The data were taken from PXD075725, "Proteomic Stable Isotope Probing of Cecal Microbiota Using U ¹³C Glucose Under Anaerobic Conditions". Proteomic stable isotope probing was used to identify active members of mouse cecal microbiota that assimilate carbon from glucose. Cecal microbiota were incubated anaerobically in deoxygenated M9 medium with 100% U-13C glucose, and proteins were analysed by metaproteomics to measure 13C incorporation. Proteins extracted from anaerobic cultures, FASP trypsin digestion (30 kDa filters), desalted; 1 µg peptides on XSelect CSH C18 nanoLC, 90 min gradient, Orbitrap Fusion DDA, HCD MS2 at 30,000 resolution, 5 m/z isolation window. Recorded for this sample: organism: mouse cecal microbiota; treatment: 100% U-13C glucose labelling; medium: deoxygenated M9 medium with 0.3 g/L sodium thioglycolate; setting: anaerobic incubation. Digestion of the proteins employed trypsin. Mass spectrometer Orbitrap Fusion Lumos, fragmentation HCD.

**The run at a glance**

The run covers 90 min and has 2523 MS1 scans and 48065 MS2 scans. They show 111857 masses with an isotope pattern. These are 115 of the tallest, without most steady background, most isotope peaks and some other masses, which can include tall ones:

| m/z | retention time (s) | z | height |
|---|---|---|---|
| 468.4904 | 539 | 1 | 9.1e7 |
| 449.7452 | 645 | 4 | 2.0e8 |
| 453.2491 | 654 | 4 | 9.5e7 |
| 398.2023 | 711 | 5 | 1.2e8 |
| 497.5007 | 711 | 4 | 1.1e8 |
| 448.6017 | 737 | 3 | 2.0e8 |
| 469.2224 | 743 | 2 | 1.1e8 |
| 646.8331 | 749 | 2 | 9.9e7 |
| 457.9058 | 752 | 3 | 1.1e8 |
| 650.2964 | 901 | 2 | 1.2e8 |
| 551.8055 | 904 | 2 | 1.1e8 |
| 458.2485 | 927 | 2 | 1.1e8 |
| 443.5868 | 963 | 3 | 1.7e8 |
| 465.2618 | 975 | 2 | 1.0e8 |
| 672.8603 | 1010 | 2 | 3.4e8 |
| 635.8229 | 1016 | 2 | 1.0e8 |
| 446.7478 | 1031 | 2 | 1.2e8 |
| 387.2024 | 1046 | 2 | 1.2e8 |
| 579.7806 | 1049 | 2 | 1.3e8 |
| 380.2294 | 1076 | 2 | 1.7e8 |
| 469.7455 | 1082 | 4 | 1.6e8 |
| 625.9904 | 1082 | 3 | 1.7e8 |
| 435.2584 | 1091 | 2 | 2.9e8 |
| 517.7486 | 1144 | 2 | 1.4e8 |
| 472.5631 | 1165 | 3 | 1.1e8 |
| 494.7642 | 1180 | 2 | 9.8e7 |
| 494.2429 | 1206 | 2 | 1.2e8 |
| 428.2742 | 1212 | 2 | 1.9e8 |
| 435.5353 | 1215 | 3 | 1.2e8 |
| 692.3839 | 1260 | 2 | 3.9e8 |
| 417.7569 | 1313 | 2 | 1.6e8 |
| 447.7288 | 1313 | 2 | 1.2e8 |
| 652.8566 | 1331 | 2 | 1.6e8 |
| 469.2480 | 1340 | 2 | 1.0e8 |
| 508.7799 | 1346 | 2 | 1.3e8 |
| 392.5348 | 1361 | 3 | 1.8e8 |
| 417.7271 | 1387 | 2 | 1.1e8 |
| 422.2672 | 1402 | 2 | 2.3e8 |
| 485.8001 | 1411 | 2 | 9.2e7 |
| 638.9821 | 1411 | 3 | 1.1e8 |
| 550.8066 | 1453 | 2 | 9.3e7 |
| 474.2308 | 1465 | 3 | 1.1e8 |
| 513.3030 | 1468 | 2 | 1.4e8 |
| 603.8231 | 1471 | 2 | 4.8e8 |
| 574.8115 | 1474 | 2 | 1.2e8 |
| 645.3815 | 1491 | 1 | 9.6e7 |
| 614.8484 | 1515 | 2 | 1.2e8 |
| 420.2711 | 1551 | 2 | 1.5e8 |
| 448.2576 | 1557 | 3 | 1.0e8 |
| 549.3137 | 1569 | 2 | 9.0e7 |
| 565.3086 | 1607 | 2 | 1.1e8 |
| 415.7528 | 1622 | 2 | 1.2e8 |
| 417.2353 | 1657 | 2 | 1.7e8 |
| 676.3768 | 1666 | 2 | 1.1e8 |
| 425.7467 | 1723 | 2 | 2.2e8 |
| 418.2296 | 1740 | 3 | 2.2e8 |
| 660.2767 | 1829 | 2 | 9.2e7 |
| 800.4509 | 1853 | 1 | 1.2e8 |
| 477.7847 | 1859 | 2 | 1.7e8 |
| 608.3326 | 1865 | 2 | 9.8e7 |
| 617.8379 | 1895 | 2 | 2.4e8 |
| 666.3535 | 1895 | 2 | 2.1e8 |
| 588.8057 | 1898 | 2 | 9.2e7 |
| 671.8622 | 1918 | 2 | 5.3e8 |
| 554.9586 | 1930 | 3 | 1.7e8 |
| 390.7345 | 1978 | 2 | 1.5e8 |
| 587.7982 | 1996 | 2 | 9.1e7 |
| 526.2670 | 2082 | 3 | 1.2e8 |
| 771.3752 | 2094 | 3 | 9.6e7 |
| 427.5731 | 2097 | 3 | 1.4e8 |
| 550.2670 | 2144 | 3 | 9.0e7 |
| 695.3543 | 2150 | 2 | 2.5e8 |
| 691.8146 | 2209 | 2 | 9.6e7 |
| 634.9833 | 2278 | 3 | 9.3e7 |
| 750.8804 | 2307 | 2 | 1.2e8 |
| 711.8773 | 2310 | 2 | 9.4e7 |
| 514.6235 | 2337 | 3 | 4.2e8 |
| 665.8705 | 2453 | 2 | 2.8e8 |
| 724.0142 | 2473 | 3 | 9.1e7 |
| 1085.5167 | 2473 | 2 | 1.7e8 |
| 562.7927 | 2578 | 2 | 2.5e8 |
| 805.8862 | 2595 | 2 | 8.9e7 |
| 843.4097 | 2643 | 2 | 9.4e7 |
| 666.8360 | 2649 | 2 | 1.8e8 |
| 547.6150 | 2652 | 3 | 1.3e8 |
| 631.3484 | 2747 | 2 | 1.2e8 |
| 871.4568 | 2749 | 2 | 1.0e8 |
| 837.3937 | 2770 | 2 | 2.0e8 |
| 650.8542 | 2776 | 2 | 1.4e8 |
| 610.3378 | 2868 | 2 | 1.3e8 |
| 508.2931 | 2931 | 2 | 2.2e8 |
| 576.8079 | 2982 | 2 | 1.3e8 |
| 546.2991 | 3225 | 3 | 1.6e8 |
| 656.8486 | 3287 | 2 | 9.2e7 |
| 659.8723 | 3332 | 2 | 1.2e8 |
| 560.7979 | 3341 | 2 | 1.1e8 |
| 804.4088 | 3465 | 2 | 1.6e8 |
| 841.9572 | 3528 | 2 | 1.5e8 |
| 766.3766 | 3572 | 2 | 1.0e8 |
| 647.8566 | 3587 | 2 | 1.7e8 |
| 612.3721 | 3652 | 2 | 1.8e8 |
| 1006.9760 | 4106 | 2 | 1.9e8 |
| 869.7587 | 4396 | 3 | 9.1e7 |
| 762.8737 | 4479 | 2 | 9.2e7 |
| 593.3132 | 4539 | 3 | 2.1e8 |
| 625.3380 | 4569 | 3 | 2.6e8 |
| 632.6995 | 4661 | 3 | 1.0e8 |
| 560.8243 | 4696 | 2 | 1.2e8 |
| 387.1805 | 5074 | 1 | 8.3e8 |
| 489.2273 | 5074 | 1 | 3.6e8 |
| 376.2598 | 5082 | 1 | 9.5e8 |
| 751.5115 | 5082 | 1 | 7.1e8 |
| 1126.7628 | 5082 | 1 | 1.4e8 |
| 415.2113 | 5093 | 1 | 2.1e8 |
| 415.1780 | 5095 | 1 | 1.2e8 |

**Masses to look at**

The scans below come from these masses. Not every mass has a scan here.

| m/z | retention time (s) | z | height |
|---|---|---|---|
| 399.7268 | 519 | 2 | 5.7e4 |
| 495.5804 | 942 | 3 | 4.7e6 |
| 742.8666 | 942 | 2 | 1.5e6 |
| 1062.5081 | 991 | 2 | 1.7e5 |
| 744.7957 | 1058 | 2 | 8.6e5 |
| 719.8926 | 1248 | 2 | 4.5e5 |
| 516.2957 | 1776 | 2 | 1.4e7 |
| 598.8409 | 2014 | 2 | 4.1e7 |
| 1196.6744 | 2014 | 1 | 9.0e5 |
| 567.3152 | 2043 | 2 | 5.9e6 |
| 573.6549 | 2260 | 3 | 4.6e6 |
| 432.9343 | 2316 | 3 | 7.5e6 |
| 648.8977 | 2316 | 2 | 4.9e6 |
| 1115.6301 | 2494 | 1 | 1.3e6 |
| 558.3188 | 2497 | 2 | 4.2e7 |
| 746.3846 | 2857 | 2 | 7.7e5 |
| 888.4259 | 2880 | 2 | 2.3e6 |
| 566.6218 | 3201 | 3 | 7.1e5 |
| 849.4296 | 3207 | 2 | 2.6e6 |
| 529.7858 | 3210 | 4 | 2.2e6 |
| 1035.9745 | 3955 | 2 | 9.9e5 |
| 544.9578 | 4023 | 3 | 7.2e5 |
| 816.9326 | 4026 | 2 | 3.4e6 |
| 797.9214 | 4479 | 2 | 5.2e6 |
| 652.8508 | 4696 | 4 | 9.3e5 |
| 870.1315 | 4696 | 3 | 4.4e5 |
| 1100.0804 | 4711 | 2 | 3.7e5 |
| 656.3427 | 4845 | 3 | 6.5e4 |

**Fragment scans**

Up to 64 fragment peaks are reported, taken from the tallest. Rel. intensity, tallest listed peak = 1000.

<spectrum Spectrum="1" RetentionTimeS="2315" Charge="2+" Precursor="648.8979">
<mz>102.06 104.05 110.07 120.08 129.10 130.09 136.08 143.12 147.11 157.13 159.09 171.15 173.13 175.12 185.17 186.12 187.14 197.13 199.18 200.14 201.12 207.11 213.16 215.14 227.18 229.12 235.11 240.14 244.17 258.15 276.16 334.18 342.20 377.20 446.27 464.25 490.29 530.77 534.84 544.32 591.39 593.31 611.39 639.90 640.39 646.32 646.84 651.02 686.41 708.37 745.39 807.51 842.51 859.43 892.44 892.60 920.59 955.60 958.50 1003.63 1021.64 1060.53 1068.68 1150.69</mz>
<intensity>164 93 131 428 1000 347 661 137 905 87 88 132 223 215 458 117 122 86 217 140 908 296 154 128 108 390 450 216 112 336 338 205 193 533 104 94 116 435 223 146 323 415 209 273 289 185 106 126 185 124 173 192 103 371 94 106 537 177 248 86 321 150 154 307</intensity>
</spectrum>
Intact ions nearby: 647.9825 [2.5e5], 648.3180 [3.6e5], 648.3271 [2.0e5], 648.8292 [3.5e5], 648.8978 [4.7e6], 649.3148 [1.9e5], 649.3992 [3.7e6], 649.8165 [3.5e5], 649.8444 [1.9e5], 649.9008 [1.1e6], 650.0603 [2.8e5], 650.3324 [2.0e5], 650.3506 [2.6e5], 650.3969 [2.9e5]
Ranking:
#1 DIILRPVITEK [almost certain]
Labelled peaks: 102.06 = Imm-E, 129.10 = y1-H2O, 130.09 = y1-NH3, 147.11 = y1, 185.17 = internal VI-CO, 187.14 = internal IT-CO, 197.13 = internal PV, 199.18 = internal II-CO, 201.12 = a2, 213.16 = internal VI, 215.14 = internal IT, 227.18 = internal II, 229.12 = b2, 258.15 = y2-H2O, 276.16 = y2, 342.20 = b3, 377.20 = y3, 490.29 = y4, 534.84 = y9²⁺, 591.39 = y10²⁺, 611.39 = b5, 639.90 = precursor-H2O²⁺, 640.39 = precursor-H2O²⁺+i, 686.41 = y6, 807.51 = b7, 842.51 = y7, 892.60 = a8, 920.59 = b8, 955.60 = y8, 1003.63 = b9-H2O, 1021.64 = b9, 1068.68 = y9, 1150.69 = b10

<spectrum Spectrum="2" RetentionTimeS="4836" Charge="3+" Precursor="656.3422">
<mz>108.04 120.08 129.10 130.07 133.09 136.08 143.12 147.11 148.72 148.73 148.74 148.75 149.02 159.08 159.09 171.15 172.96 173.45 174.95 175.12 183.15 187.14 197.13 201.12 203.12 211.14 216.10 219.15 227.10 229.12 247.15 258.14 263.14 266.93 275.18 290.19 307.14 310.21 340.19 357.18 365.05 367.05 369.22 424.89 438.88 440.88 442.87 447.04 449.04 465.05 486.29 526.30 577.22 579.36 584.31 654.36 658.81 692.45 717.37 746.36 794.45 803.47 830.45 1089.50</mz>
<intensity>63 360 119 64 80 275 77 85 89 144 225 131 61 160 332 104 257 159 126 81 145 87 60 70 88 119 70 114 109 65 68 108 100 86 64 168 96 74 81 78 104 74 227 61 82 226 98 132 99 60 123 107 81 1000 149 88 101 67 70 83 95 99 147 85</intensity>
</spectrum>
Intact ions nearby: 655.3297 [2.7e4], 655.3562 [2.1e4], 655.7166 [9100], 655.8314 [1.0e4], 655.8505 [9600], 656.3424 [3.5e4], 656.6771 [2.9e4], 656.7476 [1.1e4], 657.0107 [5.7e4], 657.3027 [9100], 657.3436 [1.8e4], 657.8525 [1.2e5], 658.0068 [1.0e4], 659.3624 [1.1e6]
Ranking:
#1 VMELMAAVDEWIPLPPR [highly likely]
Labelled peaks: 159.09 = Imm-W, 175.12 = y1, 203.12 = a2, 290.19 = y5²⁺, 357.18 = internal AAVD, 369.22 = y3, 579.36 = y5, 692.45 = y6, 746.36 = b7, 1089.50 = b10

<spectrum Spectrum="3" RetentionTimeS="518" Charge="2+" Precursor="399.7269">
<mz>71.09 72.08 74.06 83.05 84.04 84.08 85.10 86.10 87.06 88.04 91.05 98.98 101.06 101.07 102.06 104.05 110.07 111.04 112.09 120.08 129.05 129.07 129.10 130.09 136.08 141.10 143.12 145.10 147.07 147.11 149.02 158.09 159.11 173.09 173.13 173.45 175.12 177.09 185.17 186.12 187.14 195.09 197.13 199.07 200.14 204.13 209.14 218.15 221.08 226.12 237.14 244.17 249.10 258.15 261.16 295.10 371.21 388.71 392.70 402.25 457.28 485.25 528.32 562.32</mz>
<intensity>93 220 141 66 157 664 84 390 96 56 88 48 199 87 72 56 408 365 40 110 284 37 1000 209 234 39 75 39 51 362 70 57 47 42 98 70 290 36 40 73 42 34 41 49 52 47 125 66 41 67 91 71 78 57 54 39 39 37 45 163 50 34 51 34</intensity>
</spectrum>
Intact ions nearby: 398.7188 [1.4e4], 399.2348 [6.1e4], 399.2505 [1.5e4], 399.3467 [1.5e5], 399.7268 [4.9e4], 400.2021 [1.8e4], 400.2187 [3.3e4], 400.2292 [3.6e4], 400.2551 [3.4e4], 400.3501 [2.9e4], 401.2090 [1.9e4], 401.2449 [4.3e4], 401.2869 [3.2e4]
Ranking: unidentified

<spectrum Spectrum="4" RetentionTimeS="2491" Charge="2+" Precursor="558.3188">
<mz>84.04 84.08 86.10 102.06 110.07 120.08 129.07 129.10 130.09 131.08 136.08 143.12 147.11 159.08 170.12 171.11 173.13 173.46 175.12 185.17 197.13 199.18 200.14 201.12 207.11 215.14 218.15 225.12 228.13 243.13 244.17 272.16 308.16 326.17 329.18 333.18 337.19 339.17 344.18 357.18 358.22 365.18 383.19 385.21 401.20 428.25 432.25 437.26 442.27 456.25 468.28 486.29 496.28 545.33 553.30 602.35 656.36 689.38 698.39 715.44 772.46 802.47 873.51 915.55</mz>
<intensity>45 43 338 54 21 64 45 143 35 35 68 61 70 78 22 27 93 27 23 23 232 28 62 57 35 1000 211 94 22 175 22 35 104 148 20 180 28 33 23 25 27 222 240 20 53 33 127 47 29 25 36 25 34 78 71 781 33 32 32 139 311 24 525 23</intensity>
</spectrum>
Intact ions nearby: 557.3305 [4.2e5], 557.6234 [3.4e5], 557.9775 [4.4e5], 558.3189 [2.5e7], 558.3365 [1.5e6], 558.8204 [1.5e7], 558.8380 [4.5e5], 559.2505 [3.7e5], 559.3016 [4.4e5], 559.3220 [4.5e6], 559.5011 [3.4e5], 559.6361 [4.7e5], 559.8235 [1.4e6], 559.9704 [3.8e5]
Ranking:
#1 EITGLGLVDAK [almost certain]
Labelled peaks: 84.04 = Imm-E-H2O, 84.08 = Imm-K-NH3, 86.10 = Imm-L/I, 102.06 = a1, 129.10 = y1-H2O, 130.09 = y1-NH3, 131.08 = internal TG-CO, 143.12 = internal GL-CO, 147.11 = y1, 159.08 = internal TG, 171.11 = internal GL, 200.14 = y2-H2O, 201.12 = y2-NH3, 215.14 = a2, 218.15 = y2, 225.12 = b2-H2O, 228.13 = internal GLG, 243.13 = b2, 272.16 = internal ITG, 326.17 = b3-H2O, 329.18 = internal TGLG, 333.18 = y3, 344.18 = b3, 358.22 = y7²⁺, 383.19 = b4-H2O, 385.21 = internal GLVD, 401.20 = b4, 428.25 = y9-H2O²⁺, 432.25 = y4, 437.26 = y9²⁺, 496.28 = b5-H2O, 545.33 = y5, 553.30 = b6-H2O, 602.35 = y6, 715.44 = y7, 772.46 = y8, 873.51 = y9

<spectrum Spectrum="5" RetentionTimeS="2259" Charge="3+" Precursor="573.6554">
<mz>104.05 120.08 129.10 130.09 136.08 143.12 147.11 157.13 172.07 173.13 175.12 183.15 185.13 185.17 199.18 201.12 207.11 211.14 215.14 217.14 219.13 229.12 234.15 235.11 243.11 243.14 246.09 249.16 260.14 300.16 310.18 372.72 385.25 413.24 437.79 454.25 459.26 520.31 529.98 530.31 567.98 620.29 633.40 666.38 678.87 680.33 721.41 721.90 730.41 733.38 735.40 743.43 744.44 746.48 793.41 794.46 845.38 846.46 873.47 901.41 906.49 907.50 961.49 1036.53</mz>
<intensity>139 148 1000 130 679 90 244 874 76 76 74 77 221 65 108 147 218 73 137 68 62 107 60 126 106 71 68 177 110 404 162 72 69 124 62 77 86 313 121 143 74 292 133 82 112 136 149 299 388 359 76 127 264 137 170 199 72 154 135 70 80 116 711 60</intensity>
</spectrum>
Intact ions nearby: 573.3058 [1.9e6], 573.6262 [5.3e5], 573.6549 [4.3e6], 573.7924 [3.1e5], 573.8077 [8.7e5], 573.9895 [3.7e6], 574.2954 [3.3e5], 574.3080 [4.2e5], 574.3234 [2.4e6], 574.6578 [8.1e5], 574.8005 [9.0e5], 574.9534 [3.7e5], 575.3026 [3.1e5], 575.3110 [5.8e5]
Ranking: unidentified
Seems to contain ions of: AIDLIDEAASK, 2+, precursor 573.31. Ions: 147.11 = y1, 185.13 = b2, 234.15 = y2, 300.16 = b3, 413.24 = b4, 620.29 = y6, 733.38 = y7, 846.46 = y8, 961.49 = y9

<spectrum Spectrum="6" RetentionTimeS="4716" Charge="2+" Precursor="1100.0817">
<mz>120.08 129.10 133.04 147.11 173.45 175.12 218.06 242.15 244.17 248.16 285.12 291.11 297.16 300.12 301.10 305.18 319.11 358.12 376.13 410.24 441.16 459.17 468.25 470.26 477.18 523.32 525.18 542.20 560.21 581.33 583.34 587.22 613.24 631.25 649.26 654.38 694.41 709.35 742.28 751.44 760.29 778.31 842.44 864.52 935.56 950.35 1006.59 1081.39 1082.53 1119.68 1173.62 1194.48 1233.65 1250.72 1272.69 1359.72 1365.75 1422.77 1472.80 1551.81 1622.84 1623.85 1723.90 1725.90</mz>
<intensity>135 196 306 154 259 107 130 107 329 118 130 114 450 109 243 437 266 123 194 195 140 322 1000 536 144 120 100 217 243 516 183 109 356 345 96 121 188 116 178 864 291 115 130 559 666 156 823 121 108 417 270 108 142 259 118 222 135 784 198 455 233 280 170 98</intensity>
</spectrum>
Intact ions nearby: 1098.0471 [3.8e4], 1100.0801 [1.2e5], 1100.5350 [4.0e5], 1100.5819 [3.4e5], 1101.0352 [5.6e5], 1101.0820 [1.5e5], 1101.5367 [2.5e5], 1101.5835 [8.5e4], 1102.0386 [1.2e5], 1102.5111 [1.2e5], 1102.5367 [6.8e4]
Ranking:
#1 DTTPAQILSVYENLALPEPK [highly likely]
Labelled peaks: 129.10 = y1-H2O, 147.11 = y1, 244.17 = y2, 300.12 = b3-H2O, 470.26 = y4, 583.34 = y5, 654.38 = y6, 709.35 = b7-H2O, 1173.62 = y10, 1272.69 = y11, 1359.72 = y12, 1472.80 = y13
Probable second peptide in the scan: TGC(+57.02)GTTAEGDMLAALGLIYGTK, 2+, precursor 1100.53. Ions: 248.16 = y2, 305.18 = y3, 319.11 = b3, 376.13 = b4, 468.25 = y4, 477.18 = b5, 581.33 = y5, 649.26 = b7, 694.41 = y6, 751.44 = y7, 778.31 = b8, 864.52 = y8, 935.56 = y9, 950.35 = b10, 1006.59 = y10, 1081.39 = b11, 1119.68 = y11, 1194.48 = b12, 1250.72 = y12, 1365.75 = y13, 1422.77 = y14, 1551.81 = y15, 1622.84 = y16, 1723.90 = y17

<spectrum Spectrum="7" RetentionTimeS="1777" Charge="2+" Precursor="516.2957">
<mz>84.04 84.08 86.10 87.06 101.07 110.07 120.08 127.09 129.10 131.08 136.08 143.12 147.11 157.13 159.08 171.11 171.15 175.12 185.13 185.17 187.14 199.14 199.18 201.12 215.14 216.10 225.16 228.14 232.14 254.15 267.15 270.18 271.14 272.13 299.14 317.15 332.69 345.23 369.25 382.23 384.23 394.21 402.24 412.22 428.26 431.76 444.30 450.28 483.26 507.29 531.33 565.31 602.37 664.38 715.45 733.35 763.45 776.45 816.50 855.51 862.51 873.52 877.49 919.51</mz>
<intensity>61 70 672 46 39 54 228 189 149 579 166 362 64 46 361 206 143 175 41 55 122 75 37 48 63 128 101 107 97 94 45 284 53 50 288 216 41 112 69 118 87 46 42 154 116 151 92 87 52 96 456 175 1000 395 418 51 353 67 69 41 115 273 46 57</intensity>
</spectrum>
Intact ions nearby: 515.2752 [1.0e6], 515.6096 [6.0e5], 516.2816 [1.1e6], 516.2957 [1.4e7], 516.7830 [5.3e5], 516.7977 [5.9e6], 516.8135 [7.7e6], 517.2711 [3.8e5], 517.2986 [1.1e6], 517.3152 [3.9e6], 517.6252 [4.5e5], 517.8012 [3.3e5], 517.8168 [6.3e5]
Ranking:
#1 SAGTIASVIGR [almost certain]
Labelled peaks: 86.10 = Imm-L/I, 131.08 = a2, 157.13 = internal IA-CO, 159.08 = b2, 175.12 = y1, 185.13 = internal IA, 187.14 = internal TI-CO, 215.14 = internal TI, 216.10 = b3, 232.14 = y2, 299.14 = b4-H2O, 317.15 = b4, 345.23 = y3, 412.22 = b5-H2O, 428.26 = y9-H2O²⁺, 444.30 = y4, 483.26 = b6-H2O, 507.29 = precursor-H2O²⁺, 531.33 = y5, 602.37 = y6, 715.45 = y7, 816.50 = y8, 855.51 = y9-H2O, 873.52 = y9
Probable second peptide in the scan: GLVVVDFKR, 2+, precursor 516.81. Ions: 171.11 = b2, 270.18 = b3, 369.25 = b4, 450.28 = y3, 565.31 = y4, 664.38 = y5, 763.45 = y6, 862.51 = y7

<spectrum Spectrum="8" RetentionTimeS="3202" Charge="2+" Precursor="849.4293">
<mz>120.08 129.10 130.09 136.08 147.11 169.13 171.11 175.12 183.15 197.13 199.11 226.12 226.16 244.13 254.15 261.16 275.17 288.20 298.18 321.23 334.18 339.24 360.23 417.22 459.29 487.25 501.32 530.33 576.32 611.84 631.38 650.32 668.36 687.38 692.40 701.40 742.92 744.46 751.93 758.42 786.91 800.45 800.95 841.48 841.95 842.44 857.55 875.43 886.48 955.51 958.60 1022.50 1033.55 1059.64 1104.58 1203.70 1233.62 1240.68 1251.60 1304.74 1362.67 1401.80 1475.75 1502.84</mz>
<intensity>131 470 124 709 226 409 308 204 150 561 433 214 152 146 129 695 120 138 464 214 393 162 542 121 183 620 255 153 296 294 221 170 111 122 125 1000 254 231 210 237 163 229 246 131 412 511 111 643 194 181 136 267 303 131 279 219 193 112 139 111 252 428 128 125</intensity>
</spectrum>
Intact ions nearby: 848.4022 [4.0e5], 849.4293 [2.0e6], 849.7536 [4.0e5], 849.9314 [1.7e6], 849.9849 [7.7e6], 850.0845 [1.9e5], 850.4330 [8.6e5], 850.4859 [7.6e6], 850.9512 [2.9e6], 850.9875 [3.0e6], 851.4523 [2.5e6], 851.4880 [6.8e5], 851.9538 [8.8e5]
Ranking:
#1 IGYLTQFPQYPDQK [almost certain]
Labelled peaks: 120.08 = Imm-F, 129.10 = y1-H2O, 130.09 = y1-NH3, 136.08 = Imm-Y, 147.11 = y1, 171.11 = b2, 275.17 = y2, 334.18 = b3, 487.25 = y4, 650.32 = y5, 875.43 = y7, 1022.50 = y8, 1251.60 = y10
Probable second peptide in the scan: VPTPTGSTTILTAVVNK, 2+, precursor 849.98. Ions: 197.13 = b2, 261.16 = y2, 298.18 = b3, 360.23 = y3, 459.29 = y4, 530.33 = y5, 631.38 = y6, 744.46 = y7, 857.55 = y8, 955.51 = b10, 958.60 = y9, 1059.64 = y10, 1203.70 = y12, 1240.68 = b13, 1304.74 = y13, 1401.80 = y14, 1502.84 = y15

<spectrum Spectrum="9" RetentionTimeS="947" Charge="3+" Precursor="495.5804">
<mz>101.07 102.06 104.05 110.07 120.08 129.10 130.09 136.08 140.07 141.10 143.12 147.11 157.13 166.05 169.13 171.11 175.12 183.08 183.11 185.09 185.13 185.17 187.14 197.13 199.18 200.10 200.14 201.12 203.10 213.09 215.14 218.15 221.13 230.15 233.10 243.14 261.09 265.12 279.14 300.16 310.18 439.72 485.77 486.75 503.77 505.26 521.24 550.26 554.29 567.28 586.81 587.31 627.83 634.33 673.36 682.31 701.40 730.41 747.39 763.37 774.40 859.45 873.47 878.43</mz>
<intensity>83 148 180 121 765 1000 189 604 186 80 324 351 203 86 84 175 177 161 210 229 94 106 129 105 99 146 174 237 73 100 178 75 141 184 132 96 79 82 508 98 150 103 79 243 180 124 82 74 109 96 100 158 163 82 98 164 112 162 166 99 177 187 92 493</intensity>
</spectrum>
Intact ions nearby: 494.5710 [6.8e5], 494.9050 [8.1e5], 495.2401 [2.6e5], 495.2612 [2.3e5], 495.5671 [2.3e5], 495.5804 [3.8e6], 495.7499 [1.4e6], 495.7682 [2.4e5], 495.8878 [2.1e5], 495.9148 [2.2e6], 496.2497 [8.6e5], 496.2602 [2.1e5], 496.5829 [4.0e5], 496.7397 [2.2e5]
Ranking:
#1 ETFTKPVDQEYK [almost certain]
Labelled peaks: 101.07 = Imm-Q, 102.06 = a1, 120.08 = Imm-F, 129.10 = y1-H2O, 130.09 = y1-NH3, 136.08 = Imm-Y, 147.11 = y1, 203.10 = a2, 213.09 = b2-H2O, 310.18 = y2, 439.72 = y7²⁺, 503.77 = y8²⁺, 550.26 = y4-NH3, 554.29 = y9²⁺, 567.28 = y4, 627.83 = y10²⁺, 682.31 = y5, 763.37 = y6-H2O, 878.43 = y7

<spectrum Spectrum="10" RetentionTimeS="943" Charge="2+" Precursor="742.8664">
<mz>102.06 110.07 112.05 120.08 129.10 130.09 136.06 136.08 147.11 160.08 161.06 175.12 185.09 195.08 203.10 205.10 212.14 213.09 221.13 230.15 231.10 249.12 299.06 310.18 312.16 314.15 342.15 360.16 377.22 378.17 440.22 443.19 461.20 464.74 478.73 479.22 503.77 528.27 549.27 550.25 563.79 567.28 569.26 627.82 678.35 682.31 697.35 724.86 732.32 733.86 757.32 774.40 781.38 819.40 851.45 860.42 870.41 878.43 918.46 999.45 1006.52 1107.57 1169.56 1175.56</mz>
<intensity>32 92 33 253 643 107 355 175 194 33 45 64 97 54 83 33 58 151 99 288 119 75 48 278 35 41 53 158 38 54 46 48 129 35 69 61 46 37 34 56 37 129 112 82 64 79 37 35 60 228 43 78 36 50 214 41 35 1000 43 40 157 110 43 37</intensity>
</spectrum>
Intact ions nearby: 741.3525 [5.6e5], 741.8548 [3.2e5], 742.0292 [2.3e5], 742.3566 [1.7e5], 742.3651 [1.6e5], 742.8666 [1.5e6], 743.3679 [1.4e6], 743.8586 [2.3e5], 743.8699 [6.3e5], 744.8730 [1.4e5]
The same neutral mass as scan 9, at another charge and at about the same time. The peaks in common include that scan's y1, y2, y4, y5, y7, y8²⁺ and y10²⁺.
Ranking:
#1 ETFTKPVDQEYK [almost certain]
Labelled peaks: 102.06 = a1, 120.08 = Imm-F, 129.10 = y1-H2O, 130.09 = y1-NH3, 136.08 = Imm-Y, 147.11 = y1, 203.10 = a2, 212.14 = internal TK-H2O, 213.09 = b2-H2O, 221.13 = internal TF-CO, 230.15 = internal TK, 231.10 = b2, 249.12 = internal TF, 310.18 = y2, 312.16 = internal PVD, 360.16 = b3-H2O, 377.22 = internal FTK, 378.17 = b3, 440.22 = internal PVDQ, 461.20 = b4-H2O, 479.22 = b4, 503.77 = y8²⁺, 549.27 = y4-H2O, 550.25 = y4-NH3, 567.28 = y4, 569.26 = internal PVDQE, 627.82 = y10²⁺, 678.35 = y11²⁺, 682.31 = y5, 732.32 = internal PVDQEY, 733.86 = precursor-H2O²⁺, 781.38 = y6, 860.42 = y7-H2O, 878.43 = y7, 918.46 = b8, 1006.52 = y8, 1107.57 = y9, 1175.56 = b10

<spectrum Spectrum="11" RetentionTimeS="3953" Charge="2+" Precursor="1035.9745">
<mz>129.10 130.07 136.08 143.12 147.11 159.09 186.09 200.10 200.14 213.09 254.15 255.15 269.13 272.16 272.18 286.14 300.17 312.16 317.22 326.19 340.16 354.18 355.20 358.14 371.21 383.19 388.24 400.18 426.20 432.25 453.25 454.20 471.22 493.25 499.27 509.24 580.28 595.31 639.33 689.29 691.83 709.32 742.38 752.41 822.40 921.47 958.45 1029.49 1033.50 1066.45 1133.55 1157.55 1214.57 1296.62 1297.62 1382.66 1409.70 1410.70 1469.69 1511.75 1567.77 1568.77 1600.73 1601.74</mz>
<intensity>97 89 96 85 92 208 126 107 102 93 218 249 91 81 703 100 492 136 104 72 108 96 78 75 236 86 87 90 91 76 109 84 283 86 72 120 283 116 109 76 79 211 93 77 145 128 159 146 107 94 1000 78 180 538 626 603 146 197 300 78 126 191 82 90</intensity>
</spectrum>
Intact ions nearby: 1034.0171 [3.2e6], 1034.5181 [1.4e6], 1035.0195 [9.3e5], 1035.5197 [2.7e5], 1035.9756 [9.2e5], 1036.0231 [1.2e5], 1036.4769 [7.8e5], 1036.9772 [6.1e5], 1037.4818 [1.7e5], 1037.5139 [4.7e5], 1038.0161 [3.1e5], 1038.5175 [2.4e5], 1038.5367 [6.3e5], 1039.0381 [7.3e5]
Ranking: unassigned

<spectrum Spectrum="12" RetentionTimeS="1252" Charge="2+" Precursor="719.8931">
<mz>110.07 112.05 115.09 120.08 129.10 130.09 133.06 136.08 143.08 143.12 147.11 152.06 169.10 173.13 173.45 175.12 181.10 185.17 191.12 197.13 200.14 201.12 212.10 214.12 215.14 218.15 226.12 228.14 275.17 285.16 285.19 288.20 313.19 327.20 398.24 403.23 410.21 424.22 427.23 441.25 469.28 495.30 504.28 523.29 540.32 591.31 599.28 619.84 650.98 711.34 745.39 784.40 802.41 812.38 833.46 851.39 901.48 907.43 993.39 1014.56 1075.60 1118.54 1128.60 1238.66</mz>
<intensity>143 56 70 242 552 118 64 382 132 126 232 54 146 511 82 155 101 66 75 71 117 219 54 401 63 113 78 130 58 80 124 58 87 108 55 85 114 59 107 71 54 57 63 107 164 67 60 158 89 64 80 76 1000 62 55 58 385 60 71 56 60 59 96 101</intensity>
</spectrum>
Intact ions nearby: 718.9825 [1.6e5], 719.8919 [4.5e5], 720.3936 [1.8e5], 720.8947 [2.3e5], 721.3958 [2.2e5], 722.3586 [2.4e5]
Ranking:
#1 TVYDEVDKTIKK [highly likely]
Labelled peaks: 129.10 = y1-H2O, 130.09 = y1-NH3, 136.08 = Imm-Y, 147.11 = y1, 173.13 = a2, 201.12 = b2, 619.84 = y10²⁺, 1075.60 = y9, 1238.66 = y10

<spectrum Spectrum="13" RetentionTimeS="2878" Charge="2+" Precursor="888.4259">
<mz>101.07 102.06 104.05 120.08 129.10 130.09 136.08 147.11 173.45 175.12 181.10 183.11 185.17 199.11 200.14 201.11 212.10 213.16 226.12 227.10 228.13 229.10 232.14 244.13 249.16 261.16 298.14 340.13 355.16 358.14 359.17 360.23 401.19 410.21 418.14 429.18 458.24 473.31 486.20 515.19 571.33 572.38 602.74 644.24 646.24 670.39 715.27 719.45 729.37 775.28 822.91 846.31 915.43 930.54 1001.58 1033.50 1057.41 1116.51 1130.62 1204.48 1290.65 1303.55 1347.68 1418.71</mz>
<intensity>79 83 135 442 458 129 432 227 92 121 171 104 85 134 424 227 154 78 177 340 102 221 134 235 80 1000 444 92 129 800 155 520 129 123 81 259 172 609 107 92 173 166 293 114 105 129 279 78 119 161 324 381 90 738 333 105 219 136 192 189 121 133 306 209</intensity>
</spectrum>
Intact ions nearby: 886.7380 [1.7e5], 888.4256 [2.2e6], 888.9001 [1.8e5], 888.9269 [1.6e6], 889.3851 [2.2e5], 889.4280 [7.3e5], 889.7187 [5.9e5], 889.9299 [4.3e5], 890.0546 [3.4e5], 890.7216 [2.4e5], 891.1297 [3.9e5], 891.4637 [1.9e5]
Ranking:
#1 MPEAGC(+57.02)EAPNFVLVNK [almost certain]
Labelled peaks: 102.06 = Imm-E, 104.05 = Imm-M, 120.08 = Imm-F, 129.10 = y1-H2O, 130.09 = y1-NH3, 147.11 = y1, 185.17 = internal VL-CO, 199.11 = internal PE-CO, 201.11 = a2, 212.10 = internal PN, 213.16 = internal VL, 227.10 = internal PE, 229.10 = b2, 244.13 = y2-NH3, 261.16 = y2, 298.14 = internal PEA, 340.13 = b3-H2O, 355.16 = internal PEAG, 358.14 = b3, 359.17 = internal PNF, 360.23 = y3, 401.19 = a4, 418.14 = internal EAGC(+57.02), 429.18 = b4, 458.24 = internal PNFV, 473.31 = y4, 486.20 = b5, 515.19 = internal PEAGC(+57.02), 571.33 = internal PNFVL, 572.38 = y5, 644.24 = internal PEAGC(+57.02)E, 646.24 = b6, 670.39 = internal PNFVLV, 719.45 = y6, 775.28 = b7, 822.91 = y15²⁺, 846.31 = b8, 930.54 = y8, 1001.58 = y9, 1057.41 = b10, 1130.62 = y10, 1204.48 = b11, 1290.65 = y11, 1303.55 = b12, 1347.68 = y12, 1418.71 = y13

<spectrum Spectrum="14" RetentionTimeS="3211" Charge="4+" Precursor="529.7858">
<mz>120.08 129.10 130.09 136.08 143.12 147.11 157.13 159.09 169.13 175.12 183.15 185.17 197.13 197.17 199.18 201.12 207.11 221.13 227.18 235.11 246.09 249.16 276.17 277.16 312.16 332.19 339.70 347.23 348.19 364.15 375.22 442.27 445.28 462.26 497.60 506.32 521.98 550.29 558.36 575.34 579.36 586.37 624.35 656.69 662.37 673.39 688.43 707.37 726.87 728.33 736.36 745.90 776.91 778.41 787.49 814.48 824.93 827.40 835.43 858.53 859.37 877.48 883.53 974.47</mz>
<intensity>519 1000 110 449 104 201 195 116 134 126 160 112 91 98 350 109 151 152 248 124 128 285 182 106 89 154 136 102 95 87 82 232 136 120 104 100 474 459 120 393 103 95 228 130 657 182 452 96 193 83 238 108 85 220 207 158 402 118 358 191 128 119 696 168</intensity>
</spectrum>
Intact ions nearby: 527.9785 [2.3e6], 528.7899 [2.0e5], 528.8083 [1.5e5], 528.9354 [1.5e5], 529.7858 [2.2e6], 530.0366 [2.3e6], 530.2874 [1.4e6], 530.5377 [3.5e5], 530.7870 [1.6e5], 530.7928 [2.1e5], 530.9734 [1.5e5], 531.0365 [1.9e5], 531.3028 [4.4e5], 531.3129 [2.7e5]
Ranking:
#1 MNVRDNEVFKPIDLINAK [almost certain]
Labelled peaks: 120.08 = Imm-F, 129.10 = y1-H2O, 130.09 = y1-NH3, 147.11 = y1, 201.12 = y2-NH3, 246.09 = b2, 332.19 = y3, 442.27 = y8²⁺, 445.28 = y4, 506.32 = y9²⁺, 558.36 = y5, 624.35 = y16³⁺, 662.37 = y17³⁺, 673.39 = y6, 859.37 = b7, 877.48 = y15-H2O²⁺, 883.53 = y8

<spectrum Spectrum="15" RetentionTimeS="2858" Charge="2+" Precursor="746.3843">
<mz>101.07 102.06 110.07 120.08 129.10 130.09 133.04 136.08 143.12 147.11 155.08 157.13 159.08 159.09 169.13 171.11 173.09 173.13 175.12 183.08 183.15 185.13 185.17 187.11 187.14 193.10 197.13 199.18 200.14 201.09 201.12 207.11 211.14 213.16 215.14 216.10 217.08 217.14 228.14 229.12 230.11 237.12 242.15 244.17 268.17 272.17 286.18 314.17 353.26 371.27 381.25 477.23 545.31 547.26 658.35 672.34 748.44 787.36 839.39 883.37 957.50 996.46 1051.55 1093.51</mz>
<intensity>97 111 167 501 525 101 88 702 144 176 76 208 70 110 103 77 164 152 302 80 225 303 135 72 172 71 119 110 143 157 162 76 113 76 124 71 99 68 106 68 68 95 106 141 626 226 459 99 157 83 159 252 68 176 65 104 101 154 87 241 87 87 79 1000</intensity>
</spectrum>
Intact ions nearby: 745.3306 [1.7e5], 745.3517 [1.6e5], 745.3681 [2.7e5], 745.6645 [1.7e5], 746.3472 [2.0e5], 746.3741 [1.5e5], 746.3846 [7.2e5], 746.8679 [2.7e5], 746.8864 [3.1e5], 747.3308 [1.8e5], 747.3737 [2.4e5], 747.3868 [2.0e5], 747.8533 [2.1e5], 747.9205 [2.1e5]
Ranking:
#1 IATIPIGYADGMNR [almost certain]
Labelled peaks: 136.08 = Imm-Y, 143.12 = internal IG-CO, 155.08 = internal AT-H2O, 157.13 = a2, 171.11 = internal IG, 173.09 = internal AT, 175.12 = y1, 183.15 = internal IP-CO, 185.13 = b2, 187.14 = internal TI-CO, 197.13 = internal TI-H2O, 211.14 = internal IP, 215.14 = internal TI, 268.17 = b3-H2O, 286.18 = b3, 381.25 = b4-H2O, 477.23 = y4, 547.26 = y10²⁺, 883.37 = y8, 996.46 = y9, 1093.51 = y10

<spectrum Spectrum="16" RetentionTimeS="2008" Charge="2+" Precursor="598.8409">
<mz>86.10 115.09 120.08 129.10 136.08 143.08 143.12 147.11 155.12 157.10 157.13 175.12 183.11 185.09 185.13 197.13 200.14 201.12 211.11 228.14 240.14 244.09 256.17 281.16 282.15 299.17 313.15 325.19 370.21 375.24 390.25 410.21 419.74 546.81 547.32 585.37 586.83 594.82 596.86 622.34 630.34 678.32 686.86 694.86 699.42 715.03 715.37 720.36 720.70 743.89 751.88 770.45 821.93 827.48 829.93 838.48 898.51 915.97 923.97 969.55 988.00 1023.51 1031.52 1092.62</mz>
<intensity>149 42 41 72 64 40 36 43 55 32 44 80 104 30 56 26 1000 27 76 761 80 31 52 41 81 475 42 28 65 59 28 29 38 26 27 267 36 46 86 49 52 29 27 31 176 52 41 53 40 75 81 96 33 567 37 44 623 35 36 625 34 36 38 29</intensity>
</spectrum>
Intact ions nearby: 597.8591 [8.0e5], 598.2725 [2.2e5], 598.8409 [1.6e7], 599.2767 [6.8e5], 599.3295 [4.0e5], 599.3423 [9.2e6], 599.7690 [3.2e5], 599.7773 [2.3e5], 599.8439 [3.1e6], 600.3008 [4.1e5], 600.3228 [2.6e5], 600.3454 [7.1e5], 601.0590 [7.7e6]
Ranking:
#1 NLAAGANPISLR [almost certain]
Labelled peaks: 86.10 = Imm-L/I, 115.09 = internal AA-CO, 143.08 = internal AA, 157.13 = internal LA-CO, 175.12 = y1, 183.11 = internal IS-H2O, 185.13 = internal LA, 200.14 = a2, 201.12 = internal IS, 211.11 = b2-NH3, 228.14 = b2, 256.17 = internal LAA, 281.16 = b3-H2O, 282.15 = b3-NH3, 299.17 = b3, 325.19 = internal NPI, 370.21 = b4, 375.24 = y3, 410.21 = b5-NH3, 585.37 = y5, 699.42 = y6, 770.45 = y7, 827.48 = y8, 898.51 = y9, 969.55 = y10

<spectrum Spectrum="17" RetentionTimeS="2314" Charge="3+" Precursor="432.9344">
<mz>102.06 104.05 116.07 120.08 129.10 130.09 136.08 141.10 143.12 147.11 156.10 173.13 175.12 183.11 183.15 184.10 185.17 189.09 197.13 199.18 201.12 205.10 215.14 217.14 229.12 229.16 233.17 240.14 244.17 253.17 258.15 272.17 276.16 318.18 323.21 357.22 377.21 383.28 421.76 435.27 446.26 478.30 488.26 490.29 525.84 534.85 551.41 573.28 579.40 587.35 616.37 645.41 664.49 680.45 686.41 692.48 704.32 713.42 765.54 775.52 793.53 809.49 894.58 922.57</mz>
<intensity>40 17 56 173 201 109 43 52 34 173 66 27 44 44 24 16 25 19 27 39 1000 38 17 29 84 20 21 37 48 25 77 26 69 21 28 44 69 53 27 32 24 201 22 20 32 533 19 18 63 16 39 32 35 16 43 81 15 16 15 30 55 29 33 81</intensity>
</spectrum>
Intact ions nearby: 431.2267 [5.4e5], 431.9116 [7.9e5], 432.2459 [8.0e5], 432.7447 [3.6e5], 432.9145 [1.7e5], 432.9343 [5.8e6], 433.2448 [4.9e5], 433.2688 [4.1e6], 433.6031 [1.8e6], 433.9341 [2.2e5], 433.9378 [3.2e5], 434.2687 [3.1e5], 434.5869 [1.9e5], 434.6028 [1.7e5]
The same neutral mass as scan 1, in a different charge state and at about the same time. The peaks in common include scan 1's b2, y1, y2, y3, y4, y6 and y9²⁺.
Ranking:
#1 DIILRPVITEK [almost certain]
Labelled peaks: 102.06 = Imm-E, 129.10 = y1-H2O, 130.09 = y1-NH3, 147.11 = y1, 197.13 = internal PV, 201.12 = a2, 215.14 = internal IT, 229.12 = b2, 258.15 = y2-H2O, 276.16 = y2, 377.21 = y3, 383.28 = internal ILR, 421.76 = y7²⁺, 478.30 = y8²⁺, 490.29 = y4, 525.84 = y9-H2O²⁺, 534.85 = y9²⁺, 686.41 = y6

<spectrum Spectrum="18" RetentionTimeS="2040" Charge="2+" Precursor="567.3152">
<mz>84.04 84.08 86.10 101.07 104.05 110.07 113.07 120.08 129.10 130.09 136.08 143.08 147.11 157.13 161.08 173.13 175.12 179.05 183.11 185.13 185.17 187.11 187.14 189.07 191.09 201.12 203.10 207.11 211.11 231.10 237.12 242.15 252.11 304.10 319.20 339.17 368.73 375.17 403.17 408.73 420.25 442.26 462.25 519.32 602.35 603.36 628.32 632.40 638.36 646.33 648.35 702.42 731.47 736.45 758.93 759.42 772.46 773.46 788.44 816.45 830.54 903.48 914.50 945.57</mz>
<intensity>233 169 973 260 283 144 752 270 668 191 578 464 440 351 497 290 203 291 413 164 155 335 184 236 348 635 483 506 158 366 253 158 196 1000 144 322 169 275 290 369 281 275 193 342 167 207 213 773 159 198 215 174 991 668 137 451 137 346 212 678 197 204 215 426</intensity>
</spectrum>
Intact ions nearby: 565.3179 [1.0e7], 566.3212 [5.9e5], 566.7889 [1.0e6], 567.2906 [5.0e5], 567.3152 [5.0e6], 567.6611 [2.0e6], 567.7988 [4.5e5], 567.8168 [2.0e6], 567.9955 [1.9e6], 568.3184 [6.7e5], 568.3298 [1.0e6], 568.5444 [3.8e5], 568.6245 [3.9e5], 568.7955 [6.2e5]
Ranking:
#1 GMDVVIVTTAK [almost certain]
Labelled peaks: 84.08 = Imm-K-NH3, 86.10 = Imm-L/I, 104.05 = Imm-M, 129.10 = y1-H2O, 130.09 = y1-NH3, 147.11 = y1, 161.08 = a2, 189.07 = b2, 201.12 = y2-NH3, 304.10 = b3, 319.20 = y3, 375.17 = a4, 403.17 = b4, 420.25 = y4, 519.32 = y5, 632.40 = y6, 731.47 = y7, 830.54 = y8, 945.57 = y9

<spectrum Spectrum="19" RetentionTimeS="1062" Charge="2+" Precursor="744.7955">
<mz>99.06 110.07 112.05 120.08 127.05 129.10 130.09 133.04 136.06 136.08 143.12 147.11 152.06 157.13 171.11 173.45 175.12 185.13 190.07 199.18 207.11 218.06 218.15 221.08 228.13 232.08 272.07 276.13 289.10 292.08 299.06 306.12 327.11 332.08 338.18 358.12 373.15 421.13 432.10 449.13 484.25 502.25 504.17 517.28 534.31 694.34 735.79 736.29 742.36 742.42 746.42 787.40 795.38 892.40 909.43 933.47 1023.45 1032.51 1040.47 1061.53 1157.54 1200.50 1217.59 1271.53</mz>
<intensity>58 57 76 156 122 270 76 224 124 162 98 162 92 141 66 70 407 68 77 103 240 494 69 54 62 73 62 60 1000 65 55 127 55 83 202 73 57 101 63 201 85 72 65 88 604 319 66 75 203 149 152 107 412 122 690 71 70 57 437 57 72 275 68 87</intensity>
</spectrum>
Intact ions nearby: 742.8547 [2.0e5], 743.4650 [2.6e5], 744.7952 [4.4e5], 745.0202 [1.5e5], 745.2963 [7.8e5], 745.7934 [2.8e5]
Ranking:
#1 C(+57.02)GAC(+57.02)MNTC(+57.02)PVYR [almost certain]
Labelled peaks: 133.04 = a1, 136.08 = Imm-Y, 175.12 = y1, 190.07 = a2, 218.06 = b2, 232.08 = internal AC(+57.02), 289.10 = b3, 292.08 = internal C(+57.02)M, 338.18 = y2, 421.13 = a4, 449.13 = b4, 517.28 = y4-NH3, 534.31 = y4, 694.34 = y5, 735.79 = precursor-H2O²⁺, 736.29 = precursor-H2O²⁺+i, 795.38 = y6, 892.40 = y7-NH3, 909.43 = y7, 1023.45 = y8-NH3, 1040.47 = y8, 1200.50 = y9, 1271.53 = y10

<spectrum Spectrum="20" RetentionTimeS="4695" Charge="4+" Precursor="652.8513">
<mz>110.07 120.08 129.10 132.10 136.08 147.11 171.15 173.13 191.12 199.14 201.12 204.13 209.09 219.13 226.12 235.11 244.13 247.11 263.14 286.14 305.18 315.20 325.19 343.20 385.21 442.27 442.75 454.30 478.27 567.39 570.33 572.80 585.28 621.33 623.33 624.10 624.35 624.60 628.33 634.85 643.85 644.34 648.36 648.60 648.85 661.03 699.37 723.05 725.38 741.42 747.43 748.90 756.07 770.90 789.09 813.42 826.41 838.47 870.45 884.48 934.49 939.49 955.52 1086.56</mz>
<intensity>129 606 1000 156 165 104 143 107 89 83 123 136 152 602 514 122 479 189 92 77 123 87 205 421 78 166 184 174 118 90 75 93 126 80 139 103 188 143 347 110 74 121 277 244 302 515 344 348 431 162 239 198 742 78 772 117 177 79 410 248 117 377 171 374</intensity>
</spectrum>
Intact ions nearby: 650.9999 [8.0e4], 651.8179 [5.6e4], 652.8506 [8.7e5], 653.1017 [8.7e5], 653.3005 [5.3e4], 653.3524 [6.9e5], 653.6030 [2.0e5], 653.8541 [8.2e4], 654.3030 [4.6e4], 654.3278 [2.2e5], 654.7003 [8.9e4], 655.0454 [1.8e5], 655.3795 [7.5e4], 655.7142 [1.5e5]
Ranking:
#1 DKVVADIKNEVEEAIAHVETLTGK [almost certain]
Labelled peaks: 110.07 = Imm-H, 129.10 = y1-H2O, 147.11 = y1, 171.15 = internal VV-CO, 199.14 = internal VV, 201.12 = y4-NH3²⁺, 204.13 = y2, 226.12 = b2-H2O, 244.13 = b2, 286.14 = internal VAD, 305.18 = y3, 315.20 = a3, 325.19 = b3-H2O, 343.20 = b3, 385.21 = internal VVAD, 442.27 = b4, 442.75 = y8²⁺, 478.27 = y9²⁺, 570.33 = y11²⁺, 621.33 = b17³⁺, 623.33 = y17³⁺, 624.10 = y23⁴⁺, 624.35 = y23⁴⁺+i, 624.60 = y23⁴⁺+2i, 628.33 = b6, 634.85 = y12²⁺, 648.36 = y6, 648.60 = precursor-NH3⁴⁺, 648.85 = precursor-NH3⁴⁺+i, 661.03 = y18³⁺, 699.37 = y13²⁺, 723.05 = y20³⁺, 741.42 = b7, 747.43 = y7, 748.90 = y14²⁺, 756.07 = y21³⁺, 770.90 = b14²⁺, 789.09 = y22³⁺, 813.42 = y15²⁺, 870.45 = y16²⁺, 884.48 = y8, 934.49 = y17²⁺, 955.52 = y9

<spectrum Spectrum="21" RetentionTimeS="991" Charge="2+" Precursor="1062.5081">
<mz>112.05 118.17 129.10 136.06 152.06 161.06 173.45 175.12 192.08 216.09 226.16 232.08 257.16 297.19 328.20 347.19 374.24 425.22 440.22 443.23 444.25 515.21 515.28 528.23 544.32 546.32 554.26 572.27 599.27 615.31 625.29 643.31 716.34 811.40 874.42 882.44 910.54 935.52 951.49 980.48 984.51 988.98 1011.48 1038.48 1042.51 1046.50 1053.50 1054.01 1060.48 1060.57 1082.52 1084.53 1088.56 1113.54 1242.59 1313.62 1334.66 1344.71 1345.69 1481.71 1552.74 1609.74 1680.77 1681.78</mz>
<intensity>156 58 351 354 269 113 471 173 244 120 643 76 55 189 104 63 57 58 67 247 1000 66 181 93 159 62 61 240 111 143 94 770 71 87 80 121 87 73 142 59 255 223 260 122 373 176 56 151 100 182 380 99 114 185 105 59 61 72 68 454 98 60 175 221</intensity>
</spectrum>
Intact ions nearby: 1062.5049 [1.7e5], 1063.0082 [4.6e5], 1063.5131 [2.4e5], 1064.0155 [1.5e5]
Ranking:
#1 KGAADEAPAAEAPATEEAPKAE [almost certain]
Labelled peaks: 226.16 = internal PK, 257.16 = b3, 297.19 = internal APK, 328.20 = b4, 347.19 = y3, 425.22 = b5-H2O, 440.22 = internal PAAEA, 443.23 = b5, 444.25 = y4, 515.28 = y5, 528.23 = internal PATEE, 554.26 = b6-H2O, 572.27 = b6, 599.27 = internal PATEEA, 615.31 = a7, 625.29 = b7-H2O, 643.31 = b7, 811.40 = b9, 874.42 = y8, 882.44 = b10, 980.48 = b21-NH3²⁺, 988.98 = b21²⁺, 1011.48 = b11, 1042.51 = y10, 1053.50 = precursor-H2O²⁺, 1054.01 = precursor-NH3²⁺, 1082.52 = b12, 1113.54 = y11, 1242.59 = y12, 1313.62 = y13, 1481.71 = y15, 1552.74 = y16, 1609.74 = b17, 1680.77 = b18, 1681.78 = b18+i

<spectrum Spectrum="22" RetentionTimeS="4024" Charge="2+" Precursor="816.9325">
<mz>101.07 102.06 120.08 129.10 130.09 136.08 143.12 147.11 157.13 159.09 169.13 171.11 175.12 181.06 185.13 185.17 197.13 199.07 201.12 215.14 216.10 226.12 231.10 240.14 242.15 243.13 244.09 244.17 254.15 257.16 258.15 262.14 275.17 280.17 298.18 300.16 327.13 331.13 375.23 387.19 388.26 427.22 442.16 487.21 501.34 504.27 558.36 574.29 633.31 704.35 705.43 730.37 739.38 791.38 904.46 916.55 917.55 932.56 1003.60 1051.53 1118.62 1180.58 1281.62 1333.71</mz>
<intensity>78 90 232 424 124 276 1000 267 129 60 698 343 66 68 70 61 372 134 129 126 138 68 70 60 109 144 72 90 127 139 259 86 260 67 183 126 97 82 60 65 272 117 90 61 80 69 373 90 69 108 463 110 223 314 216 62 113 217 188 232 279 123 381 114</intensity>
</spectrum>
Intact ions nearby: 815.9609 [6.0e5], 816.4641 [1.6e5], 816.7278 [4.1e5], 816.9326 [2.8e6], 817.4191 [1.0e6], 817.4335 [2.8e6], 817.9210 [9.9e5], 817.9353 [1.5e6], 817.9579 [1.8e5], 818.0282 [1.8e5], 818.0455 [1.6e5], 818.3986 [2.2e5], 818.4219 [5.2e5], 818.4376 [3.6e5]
Ranking:
#1 GIESQDANIFGLIQK [almost certain]
Labelled peaks: 101.07 = Imm-Q, 102.06 = Imm-E, 120.08 = Imm-F, 129.10 = y1-H2O, 130.09 = y1-NH3, 143.12 = a2, 147.11 = y1, 171.11 = b2, 215.14 = internal IE-CO, 216.10 = internal SQ, 242.15 = internal IQ, 243.13 = internal IE, 244.09 = internal QD, 257.16 = y2-H2O, 258.15 = y2-NH3, 275.17 = y2, 300.16 = b3, 331.13 = internal SQD, 387.19 = b4, 388.26 = y3, 501.34 = y4, 558.36 = y5, 705.43 = y6, 932.56 = y8, 1003.60 = y9, 1118.62 = y10, 1333.71 = y12
Probable second peptide in the scan: GVPVTEFLSAEELDK, 2+, precursor 817.42. Ions: 254.15 = b3, 262.14 = y2, 375.23 = y3, 504.27 = y4, 633.31 = y5, 704.35 = y6, 791.38 = y7, 904.46 = y8, 1051.53 = y9, 1180.58 = y10, 1281.62 = y11

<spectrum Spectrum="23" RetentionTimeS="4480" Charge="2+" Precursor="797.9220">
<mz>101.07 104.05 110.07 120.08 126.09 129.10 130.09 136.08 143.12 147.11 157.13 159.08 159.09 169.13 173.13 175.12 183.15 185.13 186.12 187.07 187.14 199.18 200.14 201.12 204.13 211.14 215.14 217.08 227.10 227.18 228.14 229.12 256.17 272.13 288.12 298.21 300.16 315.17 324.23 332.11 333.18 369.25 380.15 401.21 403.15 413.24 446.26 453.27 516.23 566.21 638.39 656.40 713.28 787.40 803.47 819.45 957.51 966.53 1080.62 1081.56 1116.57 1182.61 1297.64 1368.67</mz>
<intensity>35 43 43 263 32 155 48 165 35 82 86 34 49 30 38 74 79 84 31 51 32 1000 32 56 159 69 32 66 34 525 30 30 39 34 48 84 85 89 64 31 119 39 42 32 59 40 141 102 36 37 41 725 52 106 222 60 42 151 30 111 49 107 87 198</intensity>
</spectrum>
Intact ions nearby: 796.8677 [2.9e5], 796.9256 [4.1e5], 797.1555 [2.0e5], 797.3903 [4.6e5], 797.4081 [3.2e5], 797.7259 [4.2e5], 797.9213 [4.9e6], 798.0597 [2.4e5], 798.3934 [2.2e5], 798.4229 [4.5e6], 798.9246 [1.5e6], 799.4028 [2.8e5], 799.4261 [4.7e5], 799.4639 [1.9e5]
Ranking:
#1 ILADTDYFPLLEGK [almost certain]
Labelled peaks: 120.08 = Imm-F, 129.10 = y1-H2O, 130.09 = y1-NH3, 136.08 = Imm-Y, 147.11 = y1, 157.13 = internal LA-CO, 159.08 = internal AD-CO, 183.15 = internal PL-CO, 185.13 = internal LA, 186.12 = y2-H2O, 187.07 = internal AD, 199.18 = a2, 204.13 = y2, 211.14 = internal PL, 217.08 = internal DT, 227.18 = b2, 288.12 = internal ADT, 298.21 = b3, 300.16 = internal LAD, 315.17 = y3-H2O, 324.23 = internal PLL, 332.11 = internal DTD, 333.18 = y3, 380.15 = internal TDY, 401.21 = internal LADT, 403.15 = internal ADTD, 413.24 = b4, 446.26 = y4, 453.27 = internal PLLE, 638.39 = y6-H2O, 656.40 = y6, 803.47 = y7, 966.53 = y8, 1081.56 = y9, 1182.61 = y10, 1297.64 = y11, 1368.67 = y12

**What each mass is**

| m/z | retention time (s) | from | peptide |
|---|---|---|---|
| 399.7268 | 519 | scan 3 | unknown |
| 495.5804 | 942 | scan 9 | ETFTKPVDQEYK |
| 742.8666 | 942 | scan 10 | ETFTKPVDQEYK |
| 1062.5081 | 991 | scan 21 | KGAADEAPAAEAPATEEAPKAE |
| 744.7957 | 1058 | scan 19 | C(+57.02)GAC(+57.02)MNTC(+57.02)PVYR |
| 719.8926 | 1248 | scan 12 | TVYDEVDKTIKK |
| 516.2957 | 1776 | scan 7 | SAGTIASVIGR |
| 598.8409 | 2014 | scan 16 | NLAAGANPISLR |
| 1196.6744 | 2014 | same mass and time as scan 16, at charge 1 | NLAAGANPISLR |
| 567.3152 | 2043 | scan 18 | GMDVVIVTTAK |
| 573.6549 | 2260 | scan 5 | unknown |
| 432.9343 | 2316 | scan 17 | DIILRPVITEK |
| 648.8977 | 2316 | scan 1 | DIILRPVITEK |
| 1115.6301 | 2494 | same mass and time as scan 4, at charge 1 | EITGLGLVDAK |
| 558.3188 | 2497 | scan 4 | EITGLGLVDAK |
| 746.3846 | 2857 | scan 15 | IATIPIGYADGMNR |
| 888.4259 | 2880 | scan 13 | MPEAGC(+57.02)EAPNFVLVNK |
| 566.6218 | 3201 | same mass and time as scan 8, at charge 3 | IGYLTQFPQYPDQK |
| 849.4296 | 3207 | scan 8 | IGYLTQFPQYPDQK |
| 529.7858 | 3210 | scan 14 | MNVRDNEVFKPIDLINAK |
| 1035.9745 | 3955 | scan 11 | unknown |
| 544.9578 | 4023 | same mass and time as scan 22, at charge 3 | GIESQDANIFGLIQK |
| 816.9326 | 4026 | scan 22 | GIESQDANIFGLIQK |
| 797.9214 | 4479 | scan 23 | ILADTDYFPLLEGK |
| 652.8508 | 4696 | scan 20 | DKVVADIKNEVEEAIAHVETLTGK |
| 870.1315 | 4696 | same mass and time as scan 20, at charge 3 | DKVVADIKNEVEEAIAHVETLTGK |
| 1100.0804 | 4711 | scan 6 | DTTPAQILSVYENLALPEPK |
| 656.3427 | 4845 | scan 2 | VMELMAAVDEWIPLPPR |